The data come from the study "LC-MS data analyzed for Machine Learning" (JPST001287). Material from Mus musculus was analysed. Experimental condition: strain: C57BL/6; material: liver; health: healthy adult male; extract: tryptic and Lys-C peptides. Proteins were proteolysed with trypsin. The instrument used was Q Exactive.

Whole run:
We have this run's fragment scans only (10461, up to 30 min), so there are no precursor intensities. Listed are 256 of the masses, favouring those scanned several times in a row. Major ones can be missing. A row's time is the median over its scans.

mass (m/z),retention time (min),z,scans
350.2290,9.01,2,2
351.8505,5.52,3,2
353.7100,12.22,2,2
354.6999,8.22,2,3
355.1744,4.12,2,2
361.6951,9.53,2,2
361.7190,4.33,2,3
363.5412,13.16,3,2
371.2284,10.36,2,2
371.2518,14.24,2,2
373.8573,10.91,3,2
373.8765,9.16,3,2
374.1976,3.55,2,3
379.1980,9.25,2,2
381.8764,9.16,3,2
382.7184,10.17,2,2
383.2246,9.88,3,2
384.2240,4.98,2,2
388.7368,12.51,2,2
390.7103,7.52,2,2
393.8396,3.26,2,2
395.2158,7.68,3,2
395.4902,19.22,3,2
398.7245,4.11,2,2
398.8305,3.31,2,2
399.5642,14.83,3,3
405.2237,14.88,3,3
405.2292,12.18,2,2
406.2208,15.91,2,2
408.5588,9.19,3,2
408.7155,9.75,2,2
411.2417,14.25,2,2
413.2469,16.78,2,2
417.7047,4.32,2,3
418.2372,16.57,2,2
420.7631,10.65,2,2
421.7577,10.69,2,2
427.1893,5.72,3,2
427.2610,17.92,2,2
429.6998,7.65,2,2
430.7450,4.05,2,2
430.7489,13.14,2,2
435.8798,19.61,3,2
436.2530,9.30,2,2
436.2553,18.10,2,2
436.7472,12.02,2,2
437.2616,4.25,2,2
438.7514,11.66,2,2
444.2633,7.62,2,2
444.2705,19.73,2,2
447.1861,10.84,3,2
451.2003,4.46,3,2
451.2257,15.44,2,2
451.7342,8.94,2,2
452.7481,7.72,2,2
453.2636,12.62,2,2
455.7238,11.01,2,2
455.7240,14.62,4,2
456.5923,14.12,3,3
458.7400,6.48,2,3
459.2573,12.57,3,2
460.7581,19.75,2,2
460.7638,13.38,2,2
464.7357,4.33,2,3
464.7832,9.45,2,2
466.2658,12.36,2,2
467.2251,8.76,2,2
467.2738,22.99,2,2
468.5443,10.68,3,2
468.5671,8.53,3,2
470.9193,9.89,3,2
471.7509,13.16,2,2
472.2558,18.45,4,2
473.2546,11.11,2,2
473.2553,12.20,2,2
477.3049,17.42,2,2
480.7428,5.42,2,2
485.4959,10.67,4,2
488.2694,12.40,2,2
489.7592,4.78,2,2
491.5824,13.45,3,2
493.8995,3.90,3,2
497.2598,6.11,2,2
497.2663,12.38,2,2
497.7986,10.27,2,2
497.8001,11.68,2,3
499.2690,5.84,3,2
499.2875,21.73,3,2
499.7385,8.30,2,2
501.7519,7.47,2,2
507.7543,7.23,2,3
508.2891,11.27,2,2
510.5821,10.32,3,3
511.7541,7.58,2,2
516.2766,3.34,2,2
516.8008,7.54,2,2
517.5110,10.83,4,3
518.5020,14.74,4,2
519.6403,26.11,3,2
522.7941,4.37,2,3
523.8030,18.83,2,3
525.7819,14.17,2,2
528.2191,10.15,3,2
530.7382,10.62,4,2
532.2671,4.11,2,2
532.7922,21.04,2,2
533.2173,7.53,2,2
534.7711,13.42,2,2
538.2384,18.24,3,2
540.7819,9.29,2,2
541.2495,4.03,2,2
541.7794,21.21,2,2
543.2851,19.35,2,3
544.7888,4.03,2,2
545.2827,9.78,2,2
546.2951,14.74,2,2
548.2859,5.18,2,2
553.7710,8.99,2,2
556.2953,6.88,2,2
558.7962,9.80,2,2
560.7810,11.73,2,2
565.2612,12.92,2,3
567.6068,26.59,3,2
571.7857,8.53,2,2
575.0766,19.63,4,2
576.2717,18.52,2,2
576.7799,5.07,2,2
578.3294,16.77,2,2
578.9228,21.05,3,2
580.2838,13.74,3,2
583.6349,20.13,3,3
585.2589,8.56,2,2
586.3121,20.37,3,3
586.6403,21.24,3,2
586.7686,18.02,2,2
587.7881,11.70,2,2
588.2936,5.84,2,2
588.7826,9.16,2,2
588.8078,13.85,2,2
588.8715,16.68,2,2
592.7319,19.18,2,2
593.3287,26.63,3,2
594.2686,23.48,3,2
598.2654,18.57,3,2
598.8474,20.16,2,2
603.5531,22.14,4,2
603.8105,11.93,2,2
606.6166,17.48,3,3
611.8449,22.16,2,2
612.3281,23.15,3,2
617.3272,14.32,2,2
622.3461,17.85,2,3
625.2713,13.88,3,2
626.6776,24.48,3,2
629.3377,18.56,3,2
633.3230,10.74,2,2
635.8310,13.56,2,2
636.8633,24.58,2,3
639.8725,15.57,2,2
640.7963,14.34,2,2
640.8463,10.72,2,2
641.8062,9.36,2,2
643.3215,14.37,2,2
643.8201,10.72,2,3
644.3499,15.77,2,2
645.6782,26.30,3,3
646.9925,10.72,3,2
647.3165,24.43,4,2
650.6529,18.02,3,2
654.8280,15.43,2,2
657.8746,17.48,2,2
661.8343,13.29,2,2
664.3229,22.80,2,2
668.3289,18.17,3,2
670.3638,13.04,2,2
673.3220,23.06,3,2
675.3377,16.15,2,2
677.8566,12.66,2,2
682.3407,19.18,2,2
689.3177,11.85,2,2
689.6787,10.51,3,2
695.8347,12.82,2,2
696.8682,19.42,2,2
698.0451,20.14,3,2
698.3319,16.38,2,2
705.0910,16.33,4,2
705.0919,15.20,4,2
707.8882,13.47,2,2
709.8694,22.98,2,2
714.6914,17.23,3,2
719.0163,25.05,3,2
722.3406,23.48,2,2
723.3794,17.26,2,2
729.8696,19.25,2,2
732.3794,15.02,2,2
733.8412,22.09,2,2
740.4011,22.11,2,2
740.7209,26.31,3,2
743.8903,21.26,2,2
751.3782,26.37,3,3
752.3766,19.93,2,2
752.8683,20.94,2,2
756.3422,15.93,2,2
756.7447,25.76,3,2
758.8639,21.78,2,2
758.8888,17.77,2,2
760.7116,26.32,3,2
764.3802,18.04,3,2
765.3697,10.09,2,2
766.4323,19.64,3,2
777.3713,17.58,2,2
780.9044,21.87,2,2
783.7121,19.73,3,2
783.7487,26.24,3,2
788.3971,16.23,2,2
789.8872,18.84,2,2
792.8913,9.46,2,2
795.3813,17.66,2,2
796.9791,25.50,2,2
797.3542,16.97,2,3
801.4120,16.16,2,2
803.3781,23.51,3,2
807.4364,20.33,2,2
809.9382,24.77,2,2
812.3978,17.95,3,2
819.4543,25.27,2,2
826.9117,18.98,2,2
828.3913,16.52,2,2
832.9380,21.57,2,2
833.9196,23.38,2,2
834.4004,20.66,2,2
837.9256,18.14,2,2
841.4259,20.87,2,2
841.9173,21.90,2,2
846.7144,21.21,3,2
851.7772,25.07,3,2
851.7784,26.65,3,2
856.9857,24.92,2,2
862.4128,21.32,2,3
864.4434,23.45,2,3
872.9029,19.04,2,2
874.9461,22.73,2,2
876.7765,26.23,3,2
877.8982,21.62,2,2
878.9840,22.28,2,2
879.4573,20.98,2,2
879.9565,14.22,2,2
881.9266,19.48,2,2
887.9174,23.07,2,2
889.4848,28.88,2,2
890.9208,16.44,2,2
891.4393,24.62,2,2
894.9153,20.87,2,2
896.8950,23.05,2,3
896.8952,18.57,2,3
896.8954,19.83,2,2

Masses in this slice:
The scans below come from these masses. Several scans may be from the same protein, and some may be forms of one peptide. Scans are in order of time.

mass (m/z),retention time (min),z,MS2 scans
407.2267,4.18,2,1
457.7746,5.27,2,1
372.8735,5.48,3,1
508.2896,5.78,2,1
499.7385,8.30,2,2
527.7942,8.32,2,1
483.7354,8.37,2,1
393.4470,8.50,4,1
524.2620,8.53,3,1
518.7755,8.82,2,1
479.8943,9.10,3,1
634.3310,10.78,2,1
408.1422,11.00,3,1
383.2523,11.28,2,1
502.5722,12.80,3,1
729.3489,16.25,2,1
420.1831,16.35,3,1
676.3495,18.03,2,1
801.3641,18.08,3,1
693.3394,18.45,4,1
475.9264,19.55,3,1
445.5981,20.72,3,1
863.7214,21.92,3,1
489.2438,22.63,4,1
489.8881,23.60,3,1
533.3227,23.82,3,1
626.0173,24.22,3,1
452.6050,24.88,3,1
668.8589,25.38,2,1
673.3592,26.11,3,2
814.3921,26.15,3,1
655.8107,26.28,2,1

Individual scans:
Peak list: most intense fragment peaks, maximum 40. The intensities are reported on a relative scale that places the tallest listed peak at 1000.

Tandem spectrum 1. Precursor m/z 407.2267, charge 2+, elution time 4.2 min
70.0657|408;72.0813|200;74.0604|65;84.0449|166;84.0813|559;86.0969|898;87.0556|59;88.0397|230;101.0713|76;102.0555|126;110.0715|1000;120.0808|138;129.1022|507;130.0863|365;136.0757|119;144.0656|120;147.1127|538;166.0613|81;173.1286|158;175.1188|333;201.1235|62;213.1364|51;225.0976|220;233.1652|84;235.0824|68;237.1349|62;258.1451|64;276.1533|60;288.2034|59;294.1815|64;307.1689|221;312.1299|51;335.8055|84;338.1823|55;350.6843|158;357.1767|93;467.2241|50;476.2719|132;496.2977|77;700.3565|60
Best match: LSHSIEK
Est. probability: 95%
Could also be: none
From: Retinol dehydrogenase 7 (Rdh7, O88451)
What each peak is: imm(E-H2O) = 84.04, imm(K-NH3) = 84.08, imm(L/I) = 86.10, imm(E) = 102.06, imm(H) = 110.07, y1-H2O = 129.10, y1-NH3 = 130.09, y1 = 147.11, a2 = 173.13, b2 = 201.12, internal SH = 225.10, y2-H2O = 258.15, y2 = 276.15, y5 2+ = 307.17, internal SHS = 312.13, b3 = 338.18, y6 2+ = 350.68, internal HSIE = 467.22, y4 = 476.27, y6 = 700.36

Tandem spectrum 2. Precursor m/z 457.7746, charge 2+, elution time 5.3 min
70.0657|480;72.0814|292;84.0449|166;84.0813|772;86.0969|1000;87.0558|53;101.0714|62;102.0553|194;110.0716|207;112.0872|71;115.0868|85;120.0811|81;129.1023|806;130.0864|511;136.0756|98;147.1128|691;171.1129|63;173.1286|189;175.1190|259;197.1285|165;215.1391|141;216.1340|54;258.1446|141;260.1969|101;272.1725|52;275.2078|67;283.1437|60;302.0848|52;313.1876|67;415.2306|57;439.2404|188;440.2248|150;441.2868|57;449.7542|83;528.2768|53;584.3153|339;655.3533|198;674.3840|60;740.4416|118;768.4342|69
Best match: RLAQDALK
Est. probability: 90%
Could also be: none
From: Cytochrome P450 1A2 (Cyp1a2, P00186)
What each peak is: imm(Q-NH3) = 84.04, imm(K-NH3) = 84.08, imm(L/I) = 86.10, imm(Q) = 101.07, imm(R-NH3) = 112.09, y1-H2O = 129.10, y1-NH3 = 130.09, y1 = 147.11, y2 = 260.20, internal LAQ = 313.19, b5 = 584.32, b6 = 655.35, a7 = 740.44, b7 = 768.43

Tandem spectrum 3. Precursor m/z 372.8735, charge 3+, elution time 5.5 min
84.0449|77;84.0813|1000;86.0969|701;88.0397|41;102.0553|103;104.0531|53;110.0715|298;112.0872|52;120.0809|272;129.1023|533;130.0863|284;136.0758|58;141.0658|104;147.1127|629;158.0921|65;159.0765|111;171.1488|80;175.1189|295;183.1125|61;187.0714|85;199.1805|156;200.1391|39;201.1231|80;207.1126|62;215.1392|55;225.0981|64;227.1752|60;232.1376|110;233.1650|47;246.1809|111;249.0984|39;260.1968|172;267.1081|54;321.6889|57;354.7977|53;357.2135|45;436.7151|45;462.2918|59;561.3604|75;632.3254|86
Best match: KIEHSFEVK
Est. probability: 90%
Could also be: none
From: Pregnancy zone protein (Pzp, Q61838)
What each peak is: imm(E-H2O) = 84.04, imm(K-NH3) = 84.08, imm(L/I) = 86.10, imm(E) = 102.06, imm(H) = 110.07, imm(F) = 120.08, y1-H2O = 129.10, y1-NH3 = 130.09, y1 = 147.11, y2 = 246.18, y3-H2O = 357.21

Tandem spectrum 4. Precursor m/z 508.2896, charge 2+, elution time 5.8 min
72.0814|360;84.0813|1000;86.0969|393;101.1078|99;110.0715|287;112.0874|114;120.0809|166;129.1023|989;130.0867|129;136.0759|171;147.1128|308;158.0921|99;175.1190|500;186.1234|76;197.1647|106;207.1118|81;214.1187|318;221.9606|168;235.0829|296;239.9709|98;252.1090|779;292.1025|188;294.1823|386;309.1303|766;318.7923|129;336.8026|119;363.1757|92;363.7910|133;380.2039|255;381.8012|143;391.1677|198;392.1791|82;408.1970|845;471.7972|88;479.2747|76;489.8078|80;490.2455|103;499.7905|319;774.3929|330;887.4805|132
Best match: KIGNTPMVR
Est. probability: 90%
Could also be: none
From: Cystathionine beta-synthase (Cbs, Q91WT9)
What each peak is: imm(V) = 72.08, imm(K-NH3) = 84.08, imm(L/I) = 86.10, a1 = 101.11, imm(R-NH3) = 112.09, y1-NH3 = 158.09, y1 = 175.12, y7 = 774.39, y8 = 887.48

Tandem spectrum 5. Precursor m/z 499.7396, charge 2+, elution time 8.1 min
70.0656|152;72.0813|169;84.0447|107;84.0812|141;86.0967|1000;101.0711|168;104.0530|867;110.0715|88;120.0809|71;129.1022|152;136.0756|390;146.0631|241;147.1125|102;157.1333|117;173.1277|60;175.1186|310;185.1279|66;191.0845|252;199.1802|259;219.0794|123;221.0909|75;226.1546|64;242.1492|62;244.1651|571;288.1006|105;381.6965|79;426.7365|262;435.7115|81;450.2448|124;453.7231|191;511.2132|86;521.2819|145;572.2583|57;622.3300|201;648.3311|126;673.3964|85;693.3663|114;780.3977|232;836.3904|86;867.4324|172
Best match: MSSATAFQR
Est. probability: 99%
Could also be: none
From: Microsomal glutathione S-transferase 1 (Mgst1, Q91VS7)
What each peak is: imm(Q-NH3) = 84.04, imm(Q) = 101.07, imm(M) = 104.05, imm(F) = 120.08, y1 = 175.12, a2 = 191.08, b2 = 219.08, b3-H2O = 288.10, y7-H2O 2+ = 381.70, y3 = 450.24, y4 = 521.28, y5 = 622.33, y6 = 693.37, y7 = 780.40, y8 = 867.43

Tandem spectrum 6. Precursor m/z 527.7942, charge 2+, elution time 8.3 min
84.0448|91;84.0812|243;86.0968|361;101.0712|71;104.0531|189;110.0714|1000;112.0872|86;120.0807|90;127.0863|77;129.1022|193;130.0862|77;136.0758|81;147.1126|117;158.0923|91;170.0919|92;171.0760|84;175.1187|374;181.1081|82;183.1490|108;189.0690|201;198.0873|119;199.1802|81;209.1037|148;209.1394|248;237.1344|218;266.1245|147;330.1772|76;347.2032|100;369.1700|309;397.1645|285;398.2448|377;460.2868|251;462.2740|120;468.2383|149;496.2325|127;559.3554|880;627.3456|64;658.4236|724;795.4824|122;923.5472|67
Best match: MGAHVVLTAR
Est. probability: 99%
Could also be: none
From: 11-beta-hydroxysteroid dehydrogenase 1 (Hsd11b1, P50172)
What each peak is: imm(L/I) = 86.10, imm(M) = 104.05, imm(H) = 110.07, imm(R-NH3) = 112.09, y1-NH3 = 158.09, y1 = 175.12, internal AH-CO = 181.11, b2 = 189.07, internal AH = 209.10, internal HV-CO = 209.14, internal HV = 237.13, internal GAH = 266.12, y3-NH3 = 330.18, y3 = 347.20, a4 = 369.17, b4 = 397.16, y7 2+ = 398.24, y4 = 460.29, y9 2+ = 462.27, a5 = 468.24, b5 = 496.23, y5 = 559.36, y6 = 658.42, y7 = 795.48, y9 = 923.55

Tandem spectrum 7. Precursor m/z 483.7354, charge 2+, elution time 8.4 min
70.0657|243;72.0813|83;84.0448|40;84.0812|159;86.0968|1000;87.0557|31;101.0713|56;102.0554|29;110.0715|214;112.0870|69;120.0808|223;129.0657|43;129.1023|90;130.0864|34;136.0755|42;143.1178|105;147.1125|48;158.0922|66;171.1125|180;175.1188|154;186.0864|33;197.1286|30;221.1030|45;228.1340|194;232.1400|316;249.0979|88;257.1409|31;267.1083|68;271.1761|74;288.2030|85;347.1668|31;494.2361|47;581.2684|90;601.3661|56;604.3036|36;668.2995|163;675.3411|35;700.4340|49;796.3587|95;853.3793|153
Best match: LGGASSFDGR
Est. probability: 99%
Could also be: none
From: Carboxylesterase 1F (Ces1f, Q91WU0)
What each peak is: imm(L/I) = 86.10, internal GA-CO = 101.07, imm(R-NH3) = 112.09, imm(F) = 120.08, internal GA = 129.07, a2 = 143.12, y1-NH3 = 158.09, b2 = 171.11, y1 = 175.12, internal GGA = 186.09, b3 = 228.13, y2 = 232.14, y3 = 347.17, y4 = 494.24, y5 = 581.27, y6 = 668.30, y8 = 796.36, y9 = 853.38

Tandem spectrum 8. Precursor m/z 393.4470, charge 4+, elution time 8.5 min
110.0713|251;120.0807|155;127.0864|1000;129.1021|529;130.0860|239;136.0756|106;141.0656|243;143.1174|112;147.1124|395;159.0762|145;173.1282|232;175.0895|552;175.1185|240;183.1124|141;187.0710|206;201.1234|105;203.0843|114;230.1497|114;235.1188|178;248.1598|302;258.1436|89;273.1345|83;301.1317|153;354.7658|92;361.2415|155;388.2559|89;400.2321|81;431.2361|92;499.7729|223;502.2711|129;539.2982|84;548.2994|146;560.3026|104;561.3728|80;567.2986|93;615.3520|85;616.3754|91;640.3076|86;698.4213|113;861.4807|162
Best match: AMADSPHYHTVLTK
Est. probability: 99%
Could also be: none
From: Cystathionine beta-synthase (Cbs, Q91WT9)
What each peak is: imm(H) = 110.07, y1-H2O = 129.10, y1-NH3 = 130.09, imm(Y) = 136.08, y1 = 147.11, a2 = 175.09, b2 = 203.08, y2-H2O = 230.15, y2 = 248.16, y3 = 361.24, y8 2+ = 499.77, y9-H2O 2+ = 539.30, y9 2+ = 548.30, y6 = 698.42, y7 = 861.48

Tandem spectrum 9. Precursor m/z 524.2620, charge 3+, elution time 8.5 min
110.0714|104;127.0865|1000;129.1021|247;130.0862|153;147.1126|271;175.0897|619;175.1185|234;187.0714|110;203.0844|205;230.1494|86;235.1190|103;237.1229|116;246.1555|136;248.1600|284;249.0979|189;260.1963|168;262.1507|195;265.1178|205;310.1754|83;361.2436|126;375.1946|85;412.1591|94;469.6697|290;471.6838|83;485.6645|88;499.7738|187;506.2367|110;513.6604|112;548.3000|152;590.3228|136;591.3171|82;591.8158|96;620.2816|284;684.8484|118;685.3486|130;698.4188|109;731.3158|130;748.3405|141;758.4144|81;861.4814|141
Same neutral mass as scan 8, at another charge and at about the same time. Shared peaks include scan 8's b2, y1, y2, y3, y6, y7, y8 2+ and y9 2+.
Best match: AMADSPHYHTVLTK
Est. probability: 99%
Could also be: none
From: Cystathionine beta-synthase (Cbs, Q91WT9)
What each peak is: imm(H) = 110.07, y1-H2O = 129.10, y1-NH3 = 130.09, y1 = 147.11, a2 = 175.09, b2 = 203.08, y2-H2O = 230.15, y2 = 248.16, y3 = 361.24, y8 2+ = 499.77, y9 2+ = 548.30, y10 2+ = 591.82, y12 2+ = 684.85, y12 2+ M+1 = 685.35, y6 = 698.42, y7 = 861.48

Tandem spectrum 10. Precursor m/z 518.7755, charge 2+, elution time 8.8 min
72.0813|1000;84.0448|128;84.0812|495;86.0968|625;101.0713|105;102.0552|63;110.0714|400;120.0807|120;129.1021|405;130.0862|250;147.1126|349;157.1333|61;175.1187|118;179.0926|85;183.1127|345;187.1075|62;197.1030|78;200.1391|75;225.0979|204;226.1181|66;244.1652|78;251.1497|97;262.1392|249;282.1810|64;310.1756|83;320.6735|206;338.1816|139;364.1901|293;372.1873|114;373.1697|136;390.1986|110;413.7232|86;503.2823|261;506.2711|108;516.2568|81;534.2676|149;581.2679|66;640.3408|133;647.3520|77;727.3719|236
Best match: [Gln->pyro-Glu]-QVVSHLQDK
Est. probability: 99%
Could also be: none
From: Retinol dehydrogenase 7 (Rdh7, O88451) (or a close relative)
What each peak is: imm(V) = 72.08, a1 = 84.04, imm(K-NH3) = 84.08, imm(L/I) = 86.10, imm(Q) = 101.07, imm(H) = 110.07, y1-H2O = 129.10, y1-NH3 = 130.09, y1 = 147.11, a2 = 183.11, internal VS = 187.11, internal SH-CO = 197.10, internal SH = 225.10, internal HL = 251.15, y2 = 262.14, a3 = 282.18, b3 = 310.18, y5 2+ = 320.67, internal SHL = 338.18, y6 2+ = 364.19, y3-H2O = 372.19, y3-NH3 = 373.17, y3 = 390.20, y7 2+ = 413.72, y4 = 503.28, a5 = 506.27, b5-H2O = 516.26, b5 = 534.27, y5 = 640.34, b6 = 647.35, y6 = 727.37

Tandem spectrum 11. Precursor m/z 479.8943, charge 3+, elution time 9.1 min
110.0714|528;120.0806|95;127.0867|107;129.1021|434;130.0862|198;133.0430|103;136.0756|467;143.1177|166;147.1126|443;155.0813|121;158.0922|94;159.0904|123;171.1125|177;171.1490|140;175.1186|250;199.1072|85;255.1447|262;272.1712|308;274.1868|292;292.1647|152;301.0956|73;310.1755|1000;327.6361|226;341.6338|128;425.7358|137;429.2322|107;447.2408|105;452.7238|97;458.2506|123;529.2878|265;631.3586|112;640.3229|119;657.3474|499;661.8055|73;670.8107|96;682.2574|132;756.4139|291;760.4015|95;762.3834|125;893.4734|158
Best match: PGTC[Carbamidomethyl]EHVQAWPR
Est. probability: 99%
Could also be: none
From: Cytochrome P450 1A2 (Cyp1a2, P00186)
What each peak is: imm(H) = 110.07, a2 = 127.09, imm(C(cam)) = 133.04, b2 = 155.08, y1-NH3 = 158.09, imm(W) = 159.09, y1 = 175.12, y2-NH3 = 255.14, y2 = 272.17, b6 2+ = 341.63, y7 2+ = 447.24, y3 = 458.25, y4 = 529.29, y5-NH3 = 640.32, y5 = 657.35, y11-H2O 2+ = 661.81, y11 2+ = 670.81, b6 = 682.26, y6 = 756.41, y7 = 893.47

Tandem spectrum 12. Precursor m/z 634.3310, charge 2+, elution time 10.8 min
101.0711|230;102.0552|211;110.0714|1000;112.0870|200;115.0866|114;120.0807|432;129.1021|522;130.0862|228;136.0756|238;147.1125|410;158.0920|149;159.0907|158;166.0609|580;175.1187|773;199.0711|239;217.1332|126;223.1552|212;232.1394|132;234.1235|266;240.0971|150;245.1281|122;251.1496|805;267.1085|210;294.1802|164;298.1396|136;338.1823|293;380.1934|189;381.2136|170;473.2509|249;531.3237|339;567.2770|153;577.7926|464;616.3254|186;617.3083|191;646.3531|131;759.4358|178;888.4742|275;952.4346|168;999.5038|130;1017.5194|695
Best match: IHEELDTVVGR
Est. probability: 90%
Could also be: none
From: Cytochrome P450 1A2 (Cyp1a2, P00186)
What each peak is: imm(E) = 102.06, imm(H) = 110.07, imm(R-NH3) = 112.09, y1-NH3 = 158.09, y1 = 175.12, a2 = 223.16, y2 = 232.14, b2 = 251.15, internal HE = 267.11, b3 = 380.19, y5 = 531.32, y10 2+ = 577.79, y6 = 646.35, y7 = 759.44, y8 = 888.47, y9-H2O = 999.50, y9 = 1017.52

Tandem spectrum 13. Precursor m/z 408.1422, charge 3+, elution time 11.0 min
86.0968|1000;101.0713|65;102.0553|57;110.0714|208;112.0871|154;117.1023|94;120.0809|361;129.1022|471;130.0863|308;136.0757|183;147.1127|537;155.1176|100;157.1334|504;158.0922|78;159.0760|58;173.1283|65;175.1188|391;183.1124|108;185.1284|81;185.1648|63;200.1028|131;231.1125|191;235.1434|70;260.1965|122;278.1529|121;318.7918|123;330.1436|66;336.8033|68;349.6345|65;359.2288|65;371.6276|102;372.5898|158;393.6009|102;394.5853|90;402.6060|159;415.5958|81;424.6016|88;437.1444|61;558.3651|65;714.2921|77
Best match: unknown

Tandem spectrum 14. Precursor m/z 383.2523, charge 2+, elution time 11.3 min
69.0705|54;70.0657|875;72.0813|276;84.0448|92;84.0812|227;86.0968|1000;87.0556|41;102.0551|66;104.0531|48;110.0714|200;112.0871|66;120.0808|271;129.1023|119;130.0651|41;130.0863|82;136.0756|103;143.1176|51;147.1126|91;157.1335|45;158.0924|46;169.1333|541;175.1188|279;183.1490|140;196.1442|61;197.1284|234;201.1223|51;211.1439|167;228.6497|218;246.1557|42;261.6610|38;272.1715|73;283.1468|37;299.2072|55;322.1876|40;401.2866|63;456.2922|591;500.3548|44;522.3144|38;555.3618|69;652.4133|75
Best match: IPVPIAR
Est. probability: 98%
Could also be: none
From: Cytochrome P450 4A14 (Cyp4a14, O35728)
What each peak is: imm(P) = 70.07, imm(V) = 72.08, imm(L/I) = 86.10, imm(R-NH3) = 112.09, y1-NH3 = 158.09, internal PV-CO = 169.13, y1 = 175.12, a2 = 183.15, internal PV = 197.13, b2 = 211.14, y4 2+ = 228.65, y2 = 246.16, y4 = 456.29, y5 = 555.36, y6 = 652.41

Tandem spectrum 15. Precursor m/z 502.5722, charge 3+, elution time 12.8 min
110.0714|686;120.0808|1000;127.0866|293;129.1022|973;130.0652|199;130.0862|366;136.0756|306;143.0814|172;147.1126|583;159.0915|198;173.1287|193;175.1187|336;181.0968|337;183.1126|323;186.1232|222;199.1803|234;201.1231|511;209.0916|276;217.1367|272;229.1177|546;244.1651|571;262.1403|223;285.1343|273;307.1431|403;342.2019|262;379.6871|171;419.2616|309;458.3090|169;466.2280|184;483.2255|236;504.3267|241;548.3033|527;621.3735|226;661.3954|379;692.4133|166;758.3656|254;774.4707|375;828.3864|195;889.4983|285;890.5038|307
Best match: EPNSLHGGFTGFDK
Est. probability: 90%
Could also be: none
From: Galactose mutarotase (Galm, Q8K157)
What each peak is: imm(H) = 110.07, imm(F) = 120.08, y1-H2O = 129.10, y1-NH3 = 130.09, y1 = 147.11, b2-H2O = 209.09, y2 = 262.14, y4 = 466.23, y9 2+ = 483.23, y8 = 828.39

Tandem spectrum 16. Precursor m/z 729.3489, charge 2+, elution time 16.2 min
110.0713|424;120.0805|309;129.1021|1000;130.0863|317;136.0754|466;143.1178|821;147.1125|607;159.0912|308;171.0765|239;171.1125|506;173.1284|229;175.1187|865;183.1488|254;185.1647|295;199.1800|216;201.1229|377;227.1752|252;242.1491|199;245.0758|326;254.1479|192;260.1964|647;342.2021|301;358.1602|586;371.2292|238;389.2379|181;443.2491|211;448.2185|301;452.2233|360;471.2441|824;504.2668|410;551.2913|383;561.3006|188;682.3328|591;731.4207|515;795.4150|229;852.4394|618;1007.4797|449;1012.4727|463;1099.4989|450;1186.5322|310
Best match: GLTSSC[Carbamidomethyl]GLMVNYR
Est. probability: 99%
Could also be: none
From: Malonyl-CoA decarboxylase, mitochondrial (Mlycd, Q99J39)
What each peak is: imm(Y) = 136.08, a2 = 143.12, b2 = 171.11, y1 = 175.12, b3-H2O = 254.15, y3 = 452.22, y4 = 551.29, y5 = 682.33, y6 = 795.42, y7 = 852.44, y8 = 1012.47, y9 = 1099.50, y10 = 1186.53

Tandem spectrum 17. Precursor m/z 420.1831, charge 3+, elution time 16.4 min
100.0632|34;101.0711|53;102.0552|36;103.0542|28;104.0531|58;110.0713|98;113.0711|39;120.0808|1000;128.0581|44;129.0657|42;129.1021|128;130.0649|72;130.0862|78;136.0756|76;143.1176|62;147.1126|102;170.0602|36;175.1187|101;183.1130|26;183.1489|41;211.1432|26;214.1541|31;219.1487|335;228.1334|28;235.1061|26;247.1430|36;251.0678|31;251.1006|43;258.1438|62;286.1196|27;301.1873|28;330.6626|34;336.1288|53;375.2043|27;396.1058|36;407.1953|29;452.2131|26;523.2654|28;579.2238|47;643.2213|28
Best match: unassigned

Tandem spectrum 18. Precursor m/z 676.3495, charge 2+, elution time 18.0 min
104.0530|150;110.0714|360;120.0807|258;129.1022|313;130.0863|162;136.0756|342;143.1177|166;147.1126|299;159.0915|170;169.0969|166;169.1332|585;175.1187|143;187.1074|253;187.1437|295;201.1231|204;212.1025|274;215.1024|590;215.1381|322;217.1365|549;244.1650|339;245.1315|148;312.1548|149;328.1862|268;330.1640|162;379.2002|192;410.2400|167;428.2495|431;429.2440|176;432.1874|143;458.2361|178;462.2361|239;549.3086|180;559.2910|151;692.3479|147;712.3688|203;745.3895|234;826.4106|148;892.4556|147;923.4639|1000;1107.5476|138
Best match: VDLTPNYGLTMK
Est. probability: 99%
Could also be: none
From: Cytochrome P450 1A2 (Cyp1a2, P00186)
What each peak is: imm(M) = 104.05, y1-H2O = 129.10, y1-NH3 = 130.09, imm(Y) = 136.08, y1 = 147.11, a2 = 187.11, b2 = 215.10, internal DLT-H2O = 312.15, b3 = 328.19, internal DLT = 330.16, y3 = 379.20, internal PNYG = 432.19, y8 2+ = 462.24, y5 = 549.31, y6 = 712.37, y7 = 826.41, y8 = 923.46

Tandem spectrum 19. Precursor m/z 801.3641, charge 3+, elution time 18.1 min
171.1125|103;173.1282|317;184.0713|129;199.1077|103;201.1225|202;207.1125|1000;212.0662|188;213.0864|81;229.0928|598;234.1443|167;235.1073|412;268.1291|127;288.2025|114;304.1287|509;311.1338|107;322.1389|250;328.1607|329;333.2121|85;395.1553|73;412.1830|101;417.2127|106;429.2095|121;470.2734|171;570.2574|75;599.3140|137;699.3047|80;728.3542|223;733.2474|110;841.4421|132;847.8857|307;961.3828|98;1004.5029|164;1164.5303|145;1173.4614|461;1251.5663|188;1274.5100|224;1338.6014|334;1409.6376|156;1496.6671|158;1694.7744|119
Best match: SFSIASDPTSASSC[Carbamidomethyl]YLEEHVSK
Est. probability: 99%
Could also be: none
From: Cytochrome P450 1A2 (Cyp1a2, P00186) (or a close relative)
What each peak is: internal PT-CO = 171.11, internal SI-CO = 173.13, internal PT = 199.11, internal SI = 201.12, a2 = 207.11, internal DP = 213.09, y2 = 234.14, b2 = 235.11, b3-H2O = 304.13, b3 = 322.14, y3 = 333.21, b4-H2O = 417.21, y4 = 470.27, y5 = 599.31, y6 = 728.35, y7 = 841.44, y15 2+ = 847.89, y8 = 1004.50, y9 = 1164.53, y10 = 1251.57, y11 = 1338.60, y12 = 1409.64, y13 = 1496.67, y15 = 1694.77

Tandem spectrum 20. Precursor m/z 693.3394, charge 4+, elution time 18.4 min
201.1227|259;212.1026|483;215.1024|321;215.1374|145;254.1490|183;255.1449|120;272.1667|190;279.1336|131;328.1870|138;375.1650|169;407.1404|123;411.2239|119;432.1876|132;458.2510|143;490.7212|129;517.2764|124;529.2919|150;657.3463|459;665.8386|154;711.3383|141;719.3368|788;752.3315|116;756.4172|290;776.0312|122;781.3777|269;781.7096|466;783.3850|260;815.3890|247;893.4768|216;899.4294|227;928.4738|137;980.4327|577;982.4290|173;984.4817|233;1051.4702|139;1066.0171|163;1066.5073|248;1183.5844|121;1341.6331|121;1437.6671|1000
Relative to scan 11, the neutral mass is about 1332.67 Da heavier. Recurring here: that scan's y3, y4, y5, y6 and y7.
Best match: VDLTPNYGLTMKPGTC[Carbamidomethyl]EHVQAWPR
Est. probability: 99%
Could also be: none
From: Cytochrome P450 1A2 (Cyp1a2, P00186)
What each peak is: internal PN = 212.10, b2 = 215.10, internal LT = 215.14, y2-NH3 = 255.14, b3 = 328.19, internal PNY = 375.17, b4-H2O = 411.22, internal PNYG = 432.19, y3 = 458.25, y4 = 529.29, y5 = 657.35, y12 2+ = 719.34, y6 = 756.42, y20 3+ = 781.38, y20 3+ M+1 = 781.71, y13 2+ = 783.39, y7 = 893.48, y15 2+ = 899.43, y17 2+ = 984.48, y18 2+ = 1066.02, y12 = 1437.67

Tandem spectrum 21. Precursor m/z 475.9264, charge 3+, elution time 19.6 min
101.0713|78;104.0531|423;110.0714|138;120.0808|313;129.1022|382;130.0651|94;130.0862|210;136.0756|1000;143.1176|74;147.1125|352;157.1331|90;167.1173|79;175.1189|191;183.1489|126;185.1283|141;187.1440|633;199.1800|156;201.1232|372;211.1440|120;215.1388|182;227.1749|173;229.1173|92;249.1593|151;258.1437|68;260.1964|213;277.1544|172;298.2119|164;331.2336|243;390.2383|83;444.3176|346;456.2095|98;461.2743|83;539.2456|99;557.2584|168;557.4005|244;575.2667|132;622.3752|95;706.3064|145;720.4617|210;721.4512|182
Best match: KEDTTMYLLALK
Est. probability: 99%
Could also be: none
From: Microsomal triglyceride transfer protein large subunit (Mttp, O08601)
What each peak is: imm(M) = 104.05, y1-H2O = 129.10, y1-NH3 = 130.09, imm(Y) = 136.08, y1 = 147.11, internal LA-CO = 157.13, internal LA = 185.13, internal LL-CO = 199.18, internal LL = 227.17, internal YL-CO = 249.16, b2 = 258.14, y2 = 260.20, internal YL = 277.15, internal LLA = 298.21, y3 = 331.23, internal YLL = 390.24, y4 = 444.32, b4-H2O = 456.21, internal YLLA = 461.27, b5-H2O = 557.26, y5 = 557.40, b5 = 575.27, b6 = 706.31, y6 = 720.46

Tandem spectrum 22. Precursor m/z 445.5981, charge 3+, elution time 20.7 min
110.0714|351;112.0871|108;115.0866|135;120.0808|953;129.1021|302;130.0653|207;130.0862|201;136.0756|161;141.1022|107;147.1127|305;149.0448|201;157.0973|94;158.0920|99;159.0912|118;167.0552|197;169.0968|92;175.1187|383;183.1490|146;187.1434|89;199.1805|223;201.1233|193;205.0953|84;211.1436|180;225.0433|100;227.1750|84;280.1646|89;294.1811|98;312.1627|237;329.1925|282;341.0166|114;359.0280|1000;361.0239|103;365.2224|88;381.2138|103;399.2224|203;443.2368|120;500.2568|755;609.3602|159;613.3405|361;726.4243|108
Best match: SPLTPILLGNPGR
Est. probability: 99%
Could also be: none
From: 11-beta-hydroxysteroid dehydrogenase 1 (Hsd11b1, P50172)
What each peak is: imm(R-NH3) = 112.09, a2 = 157.10, y1-NH3 = 158.09, y1 = 175.12, b3-H2O = 280.16, y3-NH3 = 312.16, y3 = 329.19, b4-H2O = 381.21, b4 = 399.22, y4 = 443.24, y5 = 500.26, b6 = 609.36, y6 = 613.34, y7 = 726.42

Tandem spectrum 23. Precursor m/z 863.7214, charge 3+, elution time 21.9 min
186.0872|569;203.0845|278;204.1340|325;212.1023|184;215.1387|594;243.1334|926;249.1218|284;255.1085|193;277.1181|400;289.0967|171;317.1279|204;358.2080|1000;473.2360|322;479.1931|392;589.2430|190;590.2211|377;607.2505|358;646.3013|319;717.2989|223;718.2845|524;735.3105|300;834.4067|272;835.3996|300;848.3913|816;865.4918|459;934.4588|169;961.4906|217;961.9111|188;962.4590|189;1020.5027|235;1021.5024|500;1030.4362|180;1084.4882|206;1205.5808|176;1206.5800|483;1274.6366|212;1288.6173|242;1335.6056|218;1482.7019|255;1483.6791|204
Best match: NASNPLAHYDDTAEEILQQC[Carbamidomethyl]DGK
Est. probability: 90%
Could also be: none
From: Cystathionine beta-synthase (Cbs, Q91WT9)
What each peak is: b2 = 186.09, y2 = 204.13, b3-H2O = 255.11, y4 = 479.19, y5-H2O = 589.24, y5-NH3 = 590.22, y5 = 607.25, y6-H2O = 717.30, y6-NH3 = 718.28, y6 = 735.31, y7 = 848.39
Another precursor seems to contribute: IEFEGQSVDFVDPNK [z=2] - b2 = 243.13, y3 = 358.21, y4 = 473.24, y9 = 1020.50, y11 = 1205.58

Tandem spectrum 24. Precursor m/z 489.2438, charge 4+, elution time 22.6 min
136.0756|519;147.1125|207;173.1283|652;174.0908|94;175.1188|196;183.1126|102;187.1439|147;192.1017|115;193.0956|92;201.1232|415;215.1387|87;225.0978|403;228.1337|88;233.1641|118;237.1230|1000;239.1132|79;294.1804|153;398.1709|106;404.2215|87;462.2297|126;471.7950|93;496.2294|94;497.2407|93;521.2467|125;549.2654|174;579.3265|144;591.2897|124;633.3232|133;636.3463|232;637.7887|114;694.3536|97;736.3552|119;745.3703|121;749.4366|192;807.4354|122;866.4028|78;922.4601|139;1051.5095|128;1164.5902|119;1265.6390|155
Best match: TYSISHTLEDLDREFK
Est. probability: 99%
Could also be: none
From: UDP-glucuronosyltransferase 1A9 (Ugt1a9, Q62452)
What each peak is: imm(Y) = 136.08, y1 = 147.11, internal SI-CO = 173.13, internal SI-H2O = 183.11, internal TL-CO = 187.14, internal SI = 201.12, internal TL = 215.14, internal SH = 225.10, a2 = 237.12, internal HT = 239.11, y2 = 294.18, y6 2+ = 404.22, y12 3+ = 497.24, y4 = 579.33, y10 2+ = 633.32, y5 = 694.35, y12-H2O 2+ = 736.36, y12 2+ = 745.37, y6 = 807.44, y7 = 922.46, y8 = 1051.51, y9 = 1164.59, y10 = 1265.64

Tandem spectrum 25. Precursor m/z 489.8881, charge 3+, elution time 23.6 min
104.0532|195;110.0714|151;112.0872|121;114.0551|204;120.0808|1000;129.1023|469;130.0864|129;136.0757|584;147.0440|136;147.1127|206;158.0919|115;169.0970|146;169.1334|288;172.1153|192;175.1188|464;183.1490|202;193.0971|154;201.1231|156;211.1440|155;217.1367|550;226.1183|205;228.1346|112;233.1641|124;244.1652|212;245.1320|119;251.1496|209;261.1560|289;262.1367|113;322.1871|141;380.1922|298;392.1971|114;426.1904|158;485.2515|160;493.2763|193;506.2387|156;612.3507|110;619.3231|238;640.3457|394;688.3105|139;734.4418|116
Best match: no confident match
Part of the spectrum fits: IHELFPLLNMNK [z=3] - y1 = 147.11, b2 = 251.15, y2 = 261.16, b3 = 380.19, y3 = 392.20, b4 = 493.28, y4 = 506.24, y5 = 619.32, b5 = 640.35

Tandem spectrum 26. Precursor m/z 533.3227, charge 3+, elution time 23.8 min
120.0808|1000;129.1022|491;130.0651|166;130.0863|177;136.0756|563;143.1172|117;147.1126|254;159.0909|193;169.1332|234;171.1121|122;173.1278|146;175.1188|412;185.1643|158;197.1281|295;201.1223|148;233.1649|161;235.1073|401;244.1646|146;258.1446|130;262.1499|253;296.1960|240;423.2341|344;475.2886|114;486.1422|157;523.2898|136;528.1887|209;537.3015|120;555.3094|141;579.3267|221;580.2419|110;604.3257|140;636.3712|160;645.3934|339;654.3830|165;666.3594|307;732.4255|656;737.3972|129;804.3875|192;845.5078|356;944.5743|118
Best match: IGSTPVVVLSGLNTIK
Est. probability: 99%
Could also be: none
From: Cytochrome P450 1A2 (Cyp1a2, P00186) (or a close relative)
What each peak is: y1-H2O = 129.10, y1-NH3 = 130.09, a2 = 143.12, y1 = 147.11, b2 = 171.11, b3 = 258.14, internal PVV = 296.20, y4 = 475.29, b6-H2O = 537.30, b6 = 555.31, b7-H2O = 636.37, y6 = 645.39, b7 = 654.38, y7 = 732.43, y8 = 845.51, y9 = 944.57

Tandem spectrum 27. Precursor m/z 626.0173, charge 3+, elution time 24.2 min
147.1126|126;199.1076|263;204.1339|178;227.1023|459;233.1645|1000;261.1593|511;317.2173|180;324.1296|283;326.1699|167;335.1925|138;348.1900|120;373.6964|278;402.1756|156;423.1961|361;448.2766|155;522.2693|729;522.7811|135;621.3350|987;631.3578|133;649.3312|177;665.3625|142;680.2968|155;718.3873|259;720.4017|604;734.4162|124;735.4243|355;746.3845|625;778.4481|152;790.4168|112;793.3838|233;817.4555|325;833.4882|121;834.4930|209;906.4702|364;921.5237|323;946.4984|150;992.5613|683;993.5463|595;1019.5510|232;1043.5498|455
Best match: GHEVVVVIPEVSWQLGK
Est. probability: 99%
Could also be: none
From: UDP-glucuronosyltransferase 1A9 (Ugt1a9, Q62452)
What each peak is: y1 = 147.11, y2 = 204.13, y3 = 317.22, b3 = 324.13, internal PEV = 326.17, internal SWQ = 402.18, b4 = 423.20, b5 = 522.27, b6 = 621.34, y5 = 631.36, y6 = 718.39, b7 = 720.40, y7 = 817.46, b8 = 833.49, y8 = 946.50, y9 = 1043.55
Another precursor seems to contribute: VGEGEHAILLLPGMLGSGK [z=3] - y4 = 348.19, y7 = 649.33, b7 = 680.30, y8 = 746.38, b8 = 793.38, b9 = 906.47, b10 = 1019.55

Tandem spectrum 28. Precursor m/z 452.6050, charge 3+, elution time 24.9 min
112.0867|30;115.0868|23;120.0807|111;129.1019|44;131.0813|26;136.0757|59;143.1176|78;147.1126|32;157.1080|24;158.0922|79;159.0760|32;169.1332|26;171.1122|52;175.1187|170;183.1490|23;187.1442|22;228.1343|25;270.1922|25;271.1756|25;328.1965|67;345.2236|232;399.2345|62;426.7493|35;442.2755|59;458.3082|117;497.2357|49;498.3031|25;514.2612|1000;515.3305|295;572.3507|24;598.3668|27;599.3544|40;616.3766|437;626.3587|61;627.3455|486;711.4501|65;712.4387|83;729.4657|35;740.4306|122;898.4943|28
Best match: RLEDILTGLGLR
Est. probability: 99%
Could also be: none
From: Haloacid dehalogenase-like hydrolase domain-containing protein 3 (Hdhd3, Q9CYW4)
What each peak is: imm(R-NH3) = 112.09, internal TG-CO = 131.08, internal GL-CO = 143.12, y1-H2O = 157.11, y1-NH3 = 158.09, internal TG = 159.08, internal GL = 171.11, y1 = 175.12, internal GLG = 228.13, b2 = 270.19, y2-NH3 = 271.18, y3-NH3 = 328.20, y3 = 345.22, b3 = 399.23, y4 = 458.31, b4-NH3 = 497.24, y5-NH3 = 498.30, b4 = 514.26, y5 = 515.33, y6-H2O = 598.37, y6-NH3 = 599.35, y6 = 616.38, b5 = 627.35, y7-H2O = 711.45, y7-NH3 = 712.44, y7 = 729.47, b6 = 740.43, b8 = 898.49

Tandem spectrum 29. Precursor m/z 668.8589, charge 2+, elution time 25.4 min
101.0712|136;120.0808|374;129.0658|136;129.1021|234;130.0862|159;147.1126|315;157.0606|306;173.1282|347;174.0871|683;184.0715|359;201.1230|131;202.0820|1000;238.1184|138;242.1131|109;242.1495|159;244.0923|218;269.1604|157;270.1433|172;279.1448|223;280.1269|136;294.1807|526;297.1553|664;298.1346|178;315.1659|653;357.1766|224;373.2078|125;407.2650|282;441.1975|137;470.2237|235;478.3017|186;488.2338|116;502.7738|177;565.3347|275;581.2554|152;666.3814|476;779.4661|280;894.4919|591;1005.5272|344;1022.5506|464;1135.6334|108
Best match: NSIQDITSALFK
Est. probability: 99%
Could also be: none
From: Cytochrome P450 1A2 (Cyp1a2, P00186)
What each peak is: imm(Q) = 101.07, imm(F) = 120.08, y1-H2O = 129.10, y1-NH3 = 130.09, y1 = 147.11, internal SI-CO = 173.13, a2 = 174.09, b2-H2O = 184.07, internal SI = 201.12, b2 = 202.08, internal IQ = 242.15, internal QD = 244.09, y2 = 294.18, b3-H2O = 297.16, b3 = 315.17, internal IQD = 357.18, internal ITSA = 373.21, y3 = 407.27, y4 = 478.30, y9-H2O 2+ = 502.77, y5 = 565.33, y6 = 666.38, y7 = 779.47, y8 = 894.49, y9-NH3 = 1005.53, y9 = 1022.55, y10 = 1135.63

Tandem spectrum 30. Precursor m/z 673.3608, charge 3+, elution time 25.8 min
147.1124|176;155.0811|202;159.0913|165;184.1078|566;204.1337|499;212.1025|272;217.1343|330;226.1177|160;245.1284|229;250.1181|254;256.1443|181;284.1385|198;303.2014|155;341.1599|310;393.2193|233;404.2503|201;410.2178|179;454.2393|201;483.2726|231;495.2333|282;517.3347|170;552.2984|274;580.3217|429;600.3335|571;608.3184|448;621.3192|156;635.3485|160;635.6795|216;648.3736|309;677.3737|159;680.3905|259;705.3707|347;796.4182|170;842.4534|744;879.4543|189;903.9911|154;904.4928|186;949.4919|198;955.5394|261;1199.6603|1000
Best match: NPPGPWGLPFIGHMLTVGK
Est. probability: 99%
Could also be: none
From: Cytochrome P450 1A2 (Cyp1a2, P00186)
What each peak is: y1 = 147.11, internal PG = 155.08, imm(W) = 159.09, a2 = 184.11, y2 = 204.13, b2 = 212.10, internal PF-CO = 217.13, internal PF = 245.13, internal PW-CO = 256.14, internal PW = 284.14, y3 = 303.20, internal GPW = 341.16, y7 2+ = 393.22, y4 = 404.25, internal PGPWG = 495.23, y5 = 517.33, y11 2+ = 600.33, internal PGPWGL = 608.32, y18 3+ = 635.35, y18 3+ M+1 = 635.68, y6 = 648.37, y8 = 842.45, y17 2+ = 903.99, y17 2+ M+1 = 904.49, y9 = 955.54, y11 = 1199.66

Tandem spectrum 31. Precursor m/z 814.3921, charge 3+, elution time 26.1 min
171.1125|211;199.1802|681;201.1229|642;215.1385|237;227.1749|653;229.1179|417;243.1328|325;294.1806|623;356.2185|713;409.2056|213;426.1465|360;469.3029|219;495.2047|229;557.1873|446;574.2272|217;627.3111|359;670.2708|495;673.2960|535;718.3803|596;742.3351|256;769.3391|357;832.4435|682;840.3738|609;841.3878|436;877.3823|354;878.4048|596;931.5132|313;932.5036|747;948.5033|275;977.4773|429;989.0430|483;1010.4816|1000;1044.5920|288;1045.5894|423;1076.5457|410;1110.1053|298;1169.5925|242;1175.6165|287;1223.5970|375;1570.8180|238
Best match: VEPGSTC[Carbamidomethyl]AVFGLGGVGLAVIMGC[Cysteinyl]K
Est. probability: 40%
Could also be: none of these, probability 60%
From: Alcohol dehydrogenase class-3 (Adh5, P28474), if the peptide is right
What each peak is: a2 = 201.12, b2 = 229.12, y3 = 426.15, y4 = 557.19, internal PGSTC[Carbamidomethyl]A = 574.23, y5 = 670.27, y6 = 769.34, y7 = 840.37, y19-H2O 2+ = 977.48, y9 = 1010.48, y12 = 1223.60

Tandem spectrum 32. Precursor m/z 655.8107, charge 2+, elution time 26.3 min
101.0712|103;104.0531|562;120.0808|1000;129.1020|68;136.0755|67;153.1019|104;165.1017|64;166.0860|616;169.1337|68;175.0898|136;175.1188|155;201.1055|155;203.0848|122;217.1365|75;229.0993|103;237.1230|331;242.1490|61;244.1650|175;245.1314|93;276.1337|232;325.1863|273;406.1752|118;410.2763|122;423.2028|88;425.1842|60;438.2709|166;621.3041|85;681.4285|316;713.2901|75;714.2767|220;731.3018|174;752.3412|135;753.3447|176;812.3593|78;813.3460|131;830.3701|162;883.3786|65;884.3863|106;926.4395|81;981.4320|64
Best match: QLMDNEVLMAF
Est. probability: 99%
Could also be: none
From: Microsomal glutathione S-transferase 1 (Mgst1, Q91VS7)
What each peak is: a1 = 101.07, imm(M) = 104.05, imm(F) = 120.08, y1 = 166.09, internal MA-CO = 175.09, internal MA = 203.08, internal LM-CO = 217.14, y2 = 237.12, b2 = 242.15, internal LM = 245.13, b6-H2O = 713.29, b6-NH3 = 714.28, b6 = 731.30, b7-H2O = 812.36, b7-NH3 = 813.35, b7 = 830.37

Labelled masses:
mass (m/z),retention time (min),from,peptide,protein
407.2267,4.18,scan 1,LSHSIEK,Rdh7
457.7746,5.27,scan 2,RLAQDALK,Cyp1a2
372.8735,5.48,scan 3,KIEHSFEVK,Pzp
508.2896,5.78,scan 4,KIGNTPMVR,Cbs
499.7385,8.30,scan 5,MSSATAFQR,Mgst1
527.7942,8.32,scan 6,MGAHVVLTAR,Hsd11b1
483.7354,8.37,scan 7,LGGASSFDGR,Ces1f
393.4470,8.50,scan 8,AMADSPHYHTVLTK,Cbs
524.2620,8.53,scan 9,AMADSPHYHTVLTK,Cbs
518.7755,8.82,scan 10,[Gln->pyro-Glu]-QVVSHLQDK,Rdh7 (or a close relative)
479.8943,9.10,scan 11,PGTC[Carbamidomethyl]EHVQAWPR,Cyp1a2
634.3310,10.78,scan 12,IHEELDTVVGR,Cyp1a2
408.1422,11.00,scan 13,no label,-
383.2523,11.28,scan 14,IPVPIAR,Cyp4a14
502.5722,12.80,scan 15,EPNSLHGGFTGFDK,Galm
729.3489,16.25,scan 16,GLTSSC[Carbamidomethyl]GLMVNYR,Mlycd
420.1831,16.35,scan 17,no label,-
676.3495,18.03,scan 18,VDLTPNYGLTMK,Cyp1a2
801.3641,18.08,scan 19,SFSIASDPTSASSC[Carbamidomethyl]YLEEHVSK,Cyp1a2 (or a close relative)
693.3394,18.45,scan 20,VDLTPNYGLTMKPGTC[Carbamidomethyl]EHVQAWPR,Cyp1a2
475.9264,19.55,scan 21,KEDTTMYLLALK,Mttp
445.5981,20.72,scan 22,SPLTPILLGNPGR,Hsd11b1
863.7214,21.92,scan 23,NASNPLAHYDDTAEEILQQC[Carbamidomethyl]DGK,Cbs
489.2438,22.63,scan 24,TYSISHTLEDLDREFK,Ugt1a9
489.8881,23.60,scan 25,no label,-
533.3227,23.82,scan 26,IGSTPVVVLSGLNTIK,Cyp1a2 (or a close relative)
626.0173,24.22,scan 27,GHEVVVVIPEVSWQLGK,Ugt1a9
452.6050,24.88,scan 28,RLEDILTGLGLR,Hdhd3
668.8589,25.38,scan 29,NSIQDITSALFK,Cyp1a2
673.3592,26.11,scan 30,NPPGPWGLPFIGHMLTVGK,Cyp1a2
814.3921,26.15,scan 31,VEPGSTC[Carbamidomethyl]AVFGLGGVGLAVIMGC[Cysteinyl]K (only a guess),"Adh5, if the peptide is right"
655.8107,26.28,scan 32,QLMDNEVLMAF,Mgst1

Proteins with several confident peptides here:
- Scans 1 and 10: 2 peptides of Retinol dehydrogenase 7 (Rdh7, O88451). These scans cover residues 22-30 and 218-224 of its 316 residues. 1 of the peptides could also come from a close relative.
- Scans 2, 11, 12, 18, 19, 20, 26, 29 and 30: 9 peptides of Cytochrome P450 1A2 (Cyp1a2, P00186). These scans cover residues 40-58, 79-94, 137-166, 277-288, 341-351 and 487-510 of its 513 residues. 2 of the peptides could also come from a close relative.
- Scans 4, 8, 9 and 23: 3 peptides of Cystathionine beta-synthase (Cbs, Q91WT9). These scans cover residues 56-69, 80-88 and 222-244 of its 561 residues.
- Scans 5 and 32: 2 peptides of Microsomal glutathione S-transferase 1 (Mgst1, Q91VS7). These scans cover residues 6-16 and 30-38 of its 155 residues.
- Scans 6 and 22: 2 peptides of 11-beta-hydroxysteroid dehydrogenase 1 (Hsd11b1, P50172). These scans cover residues 57-66 and 261-273 of its 292 residues.
- Scans 24 and 27: 2 peptides of UDP-glucuronosyltransferase 1A9 (Ugt1a9, Q62452). These scans cover residues 50-66 and 74-89 of its 528 residues.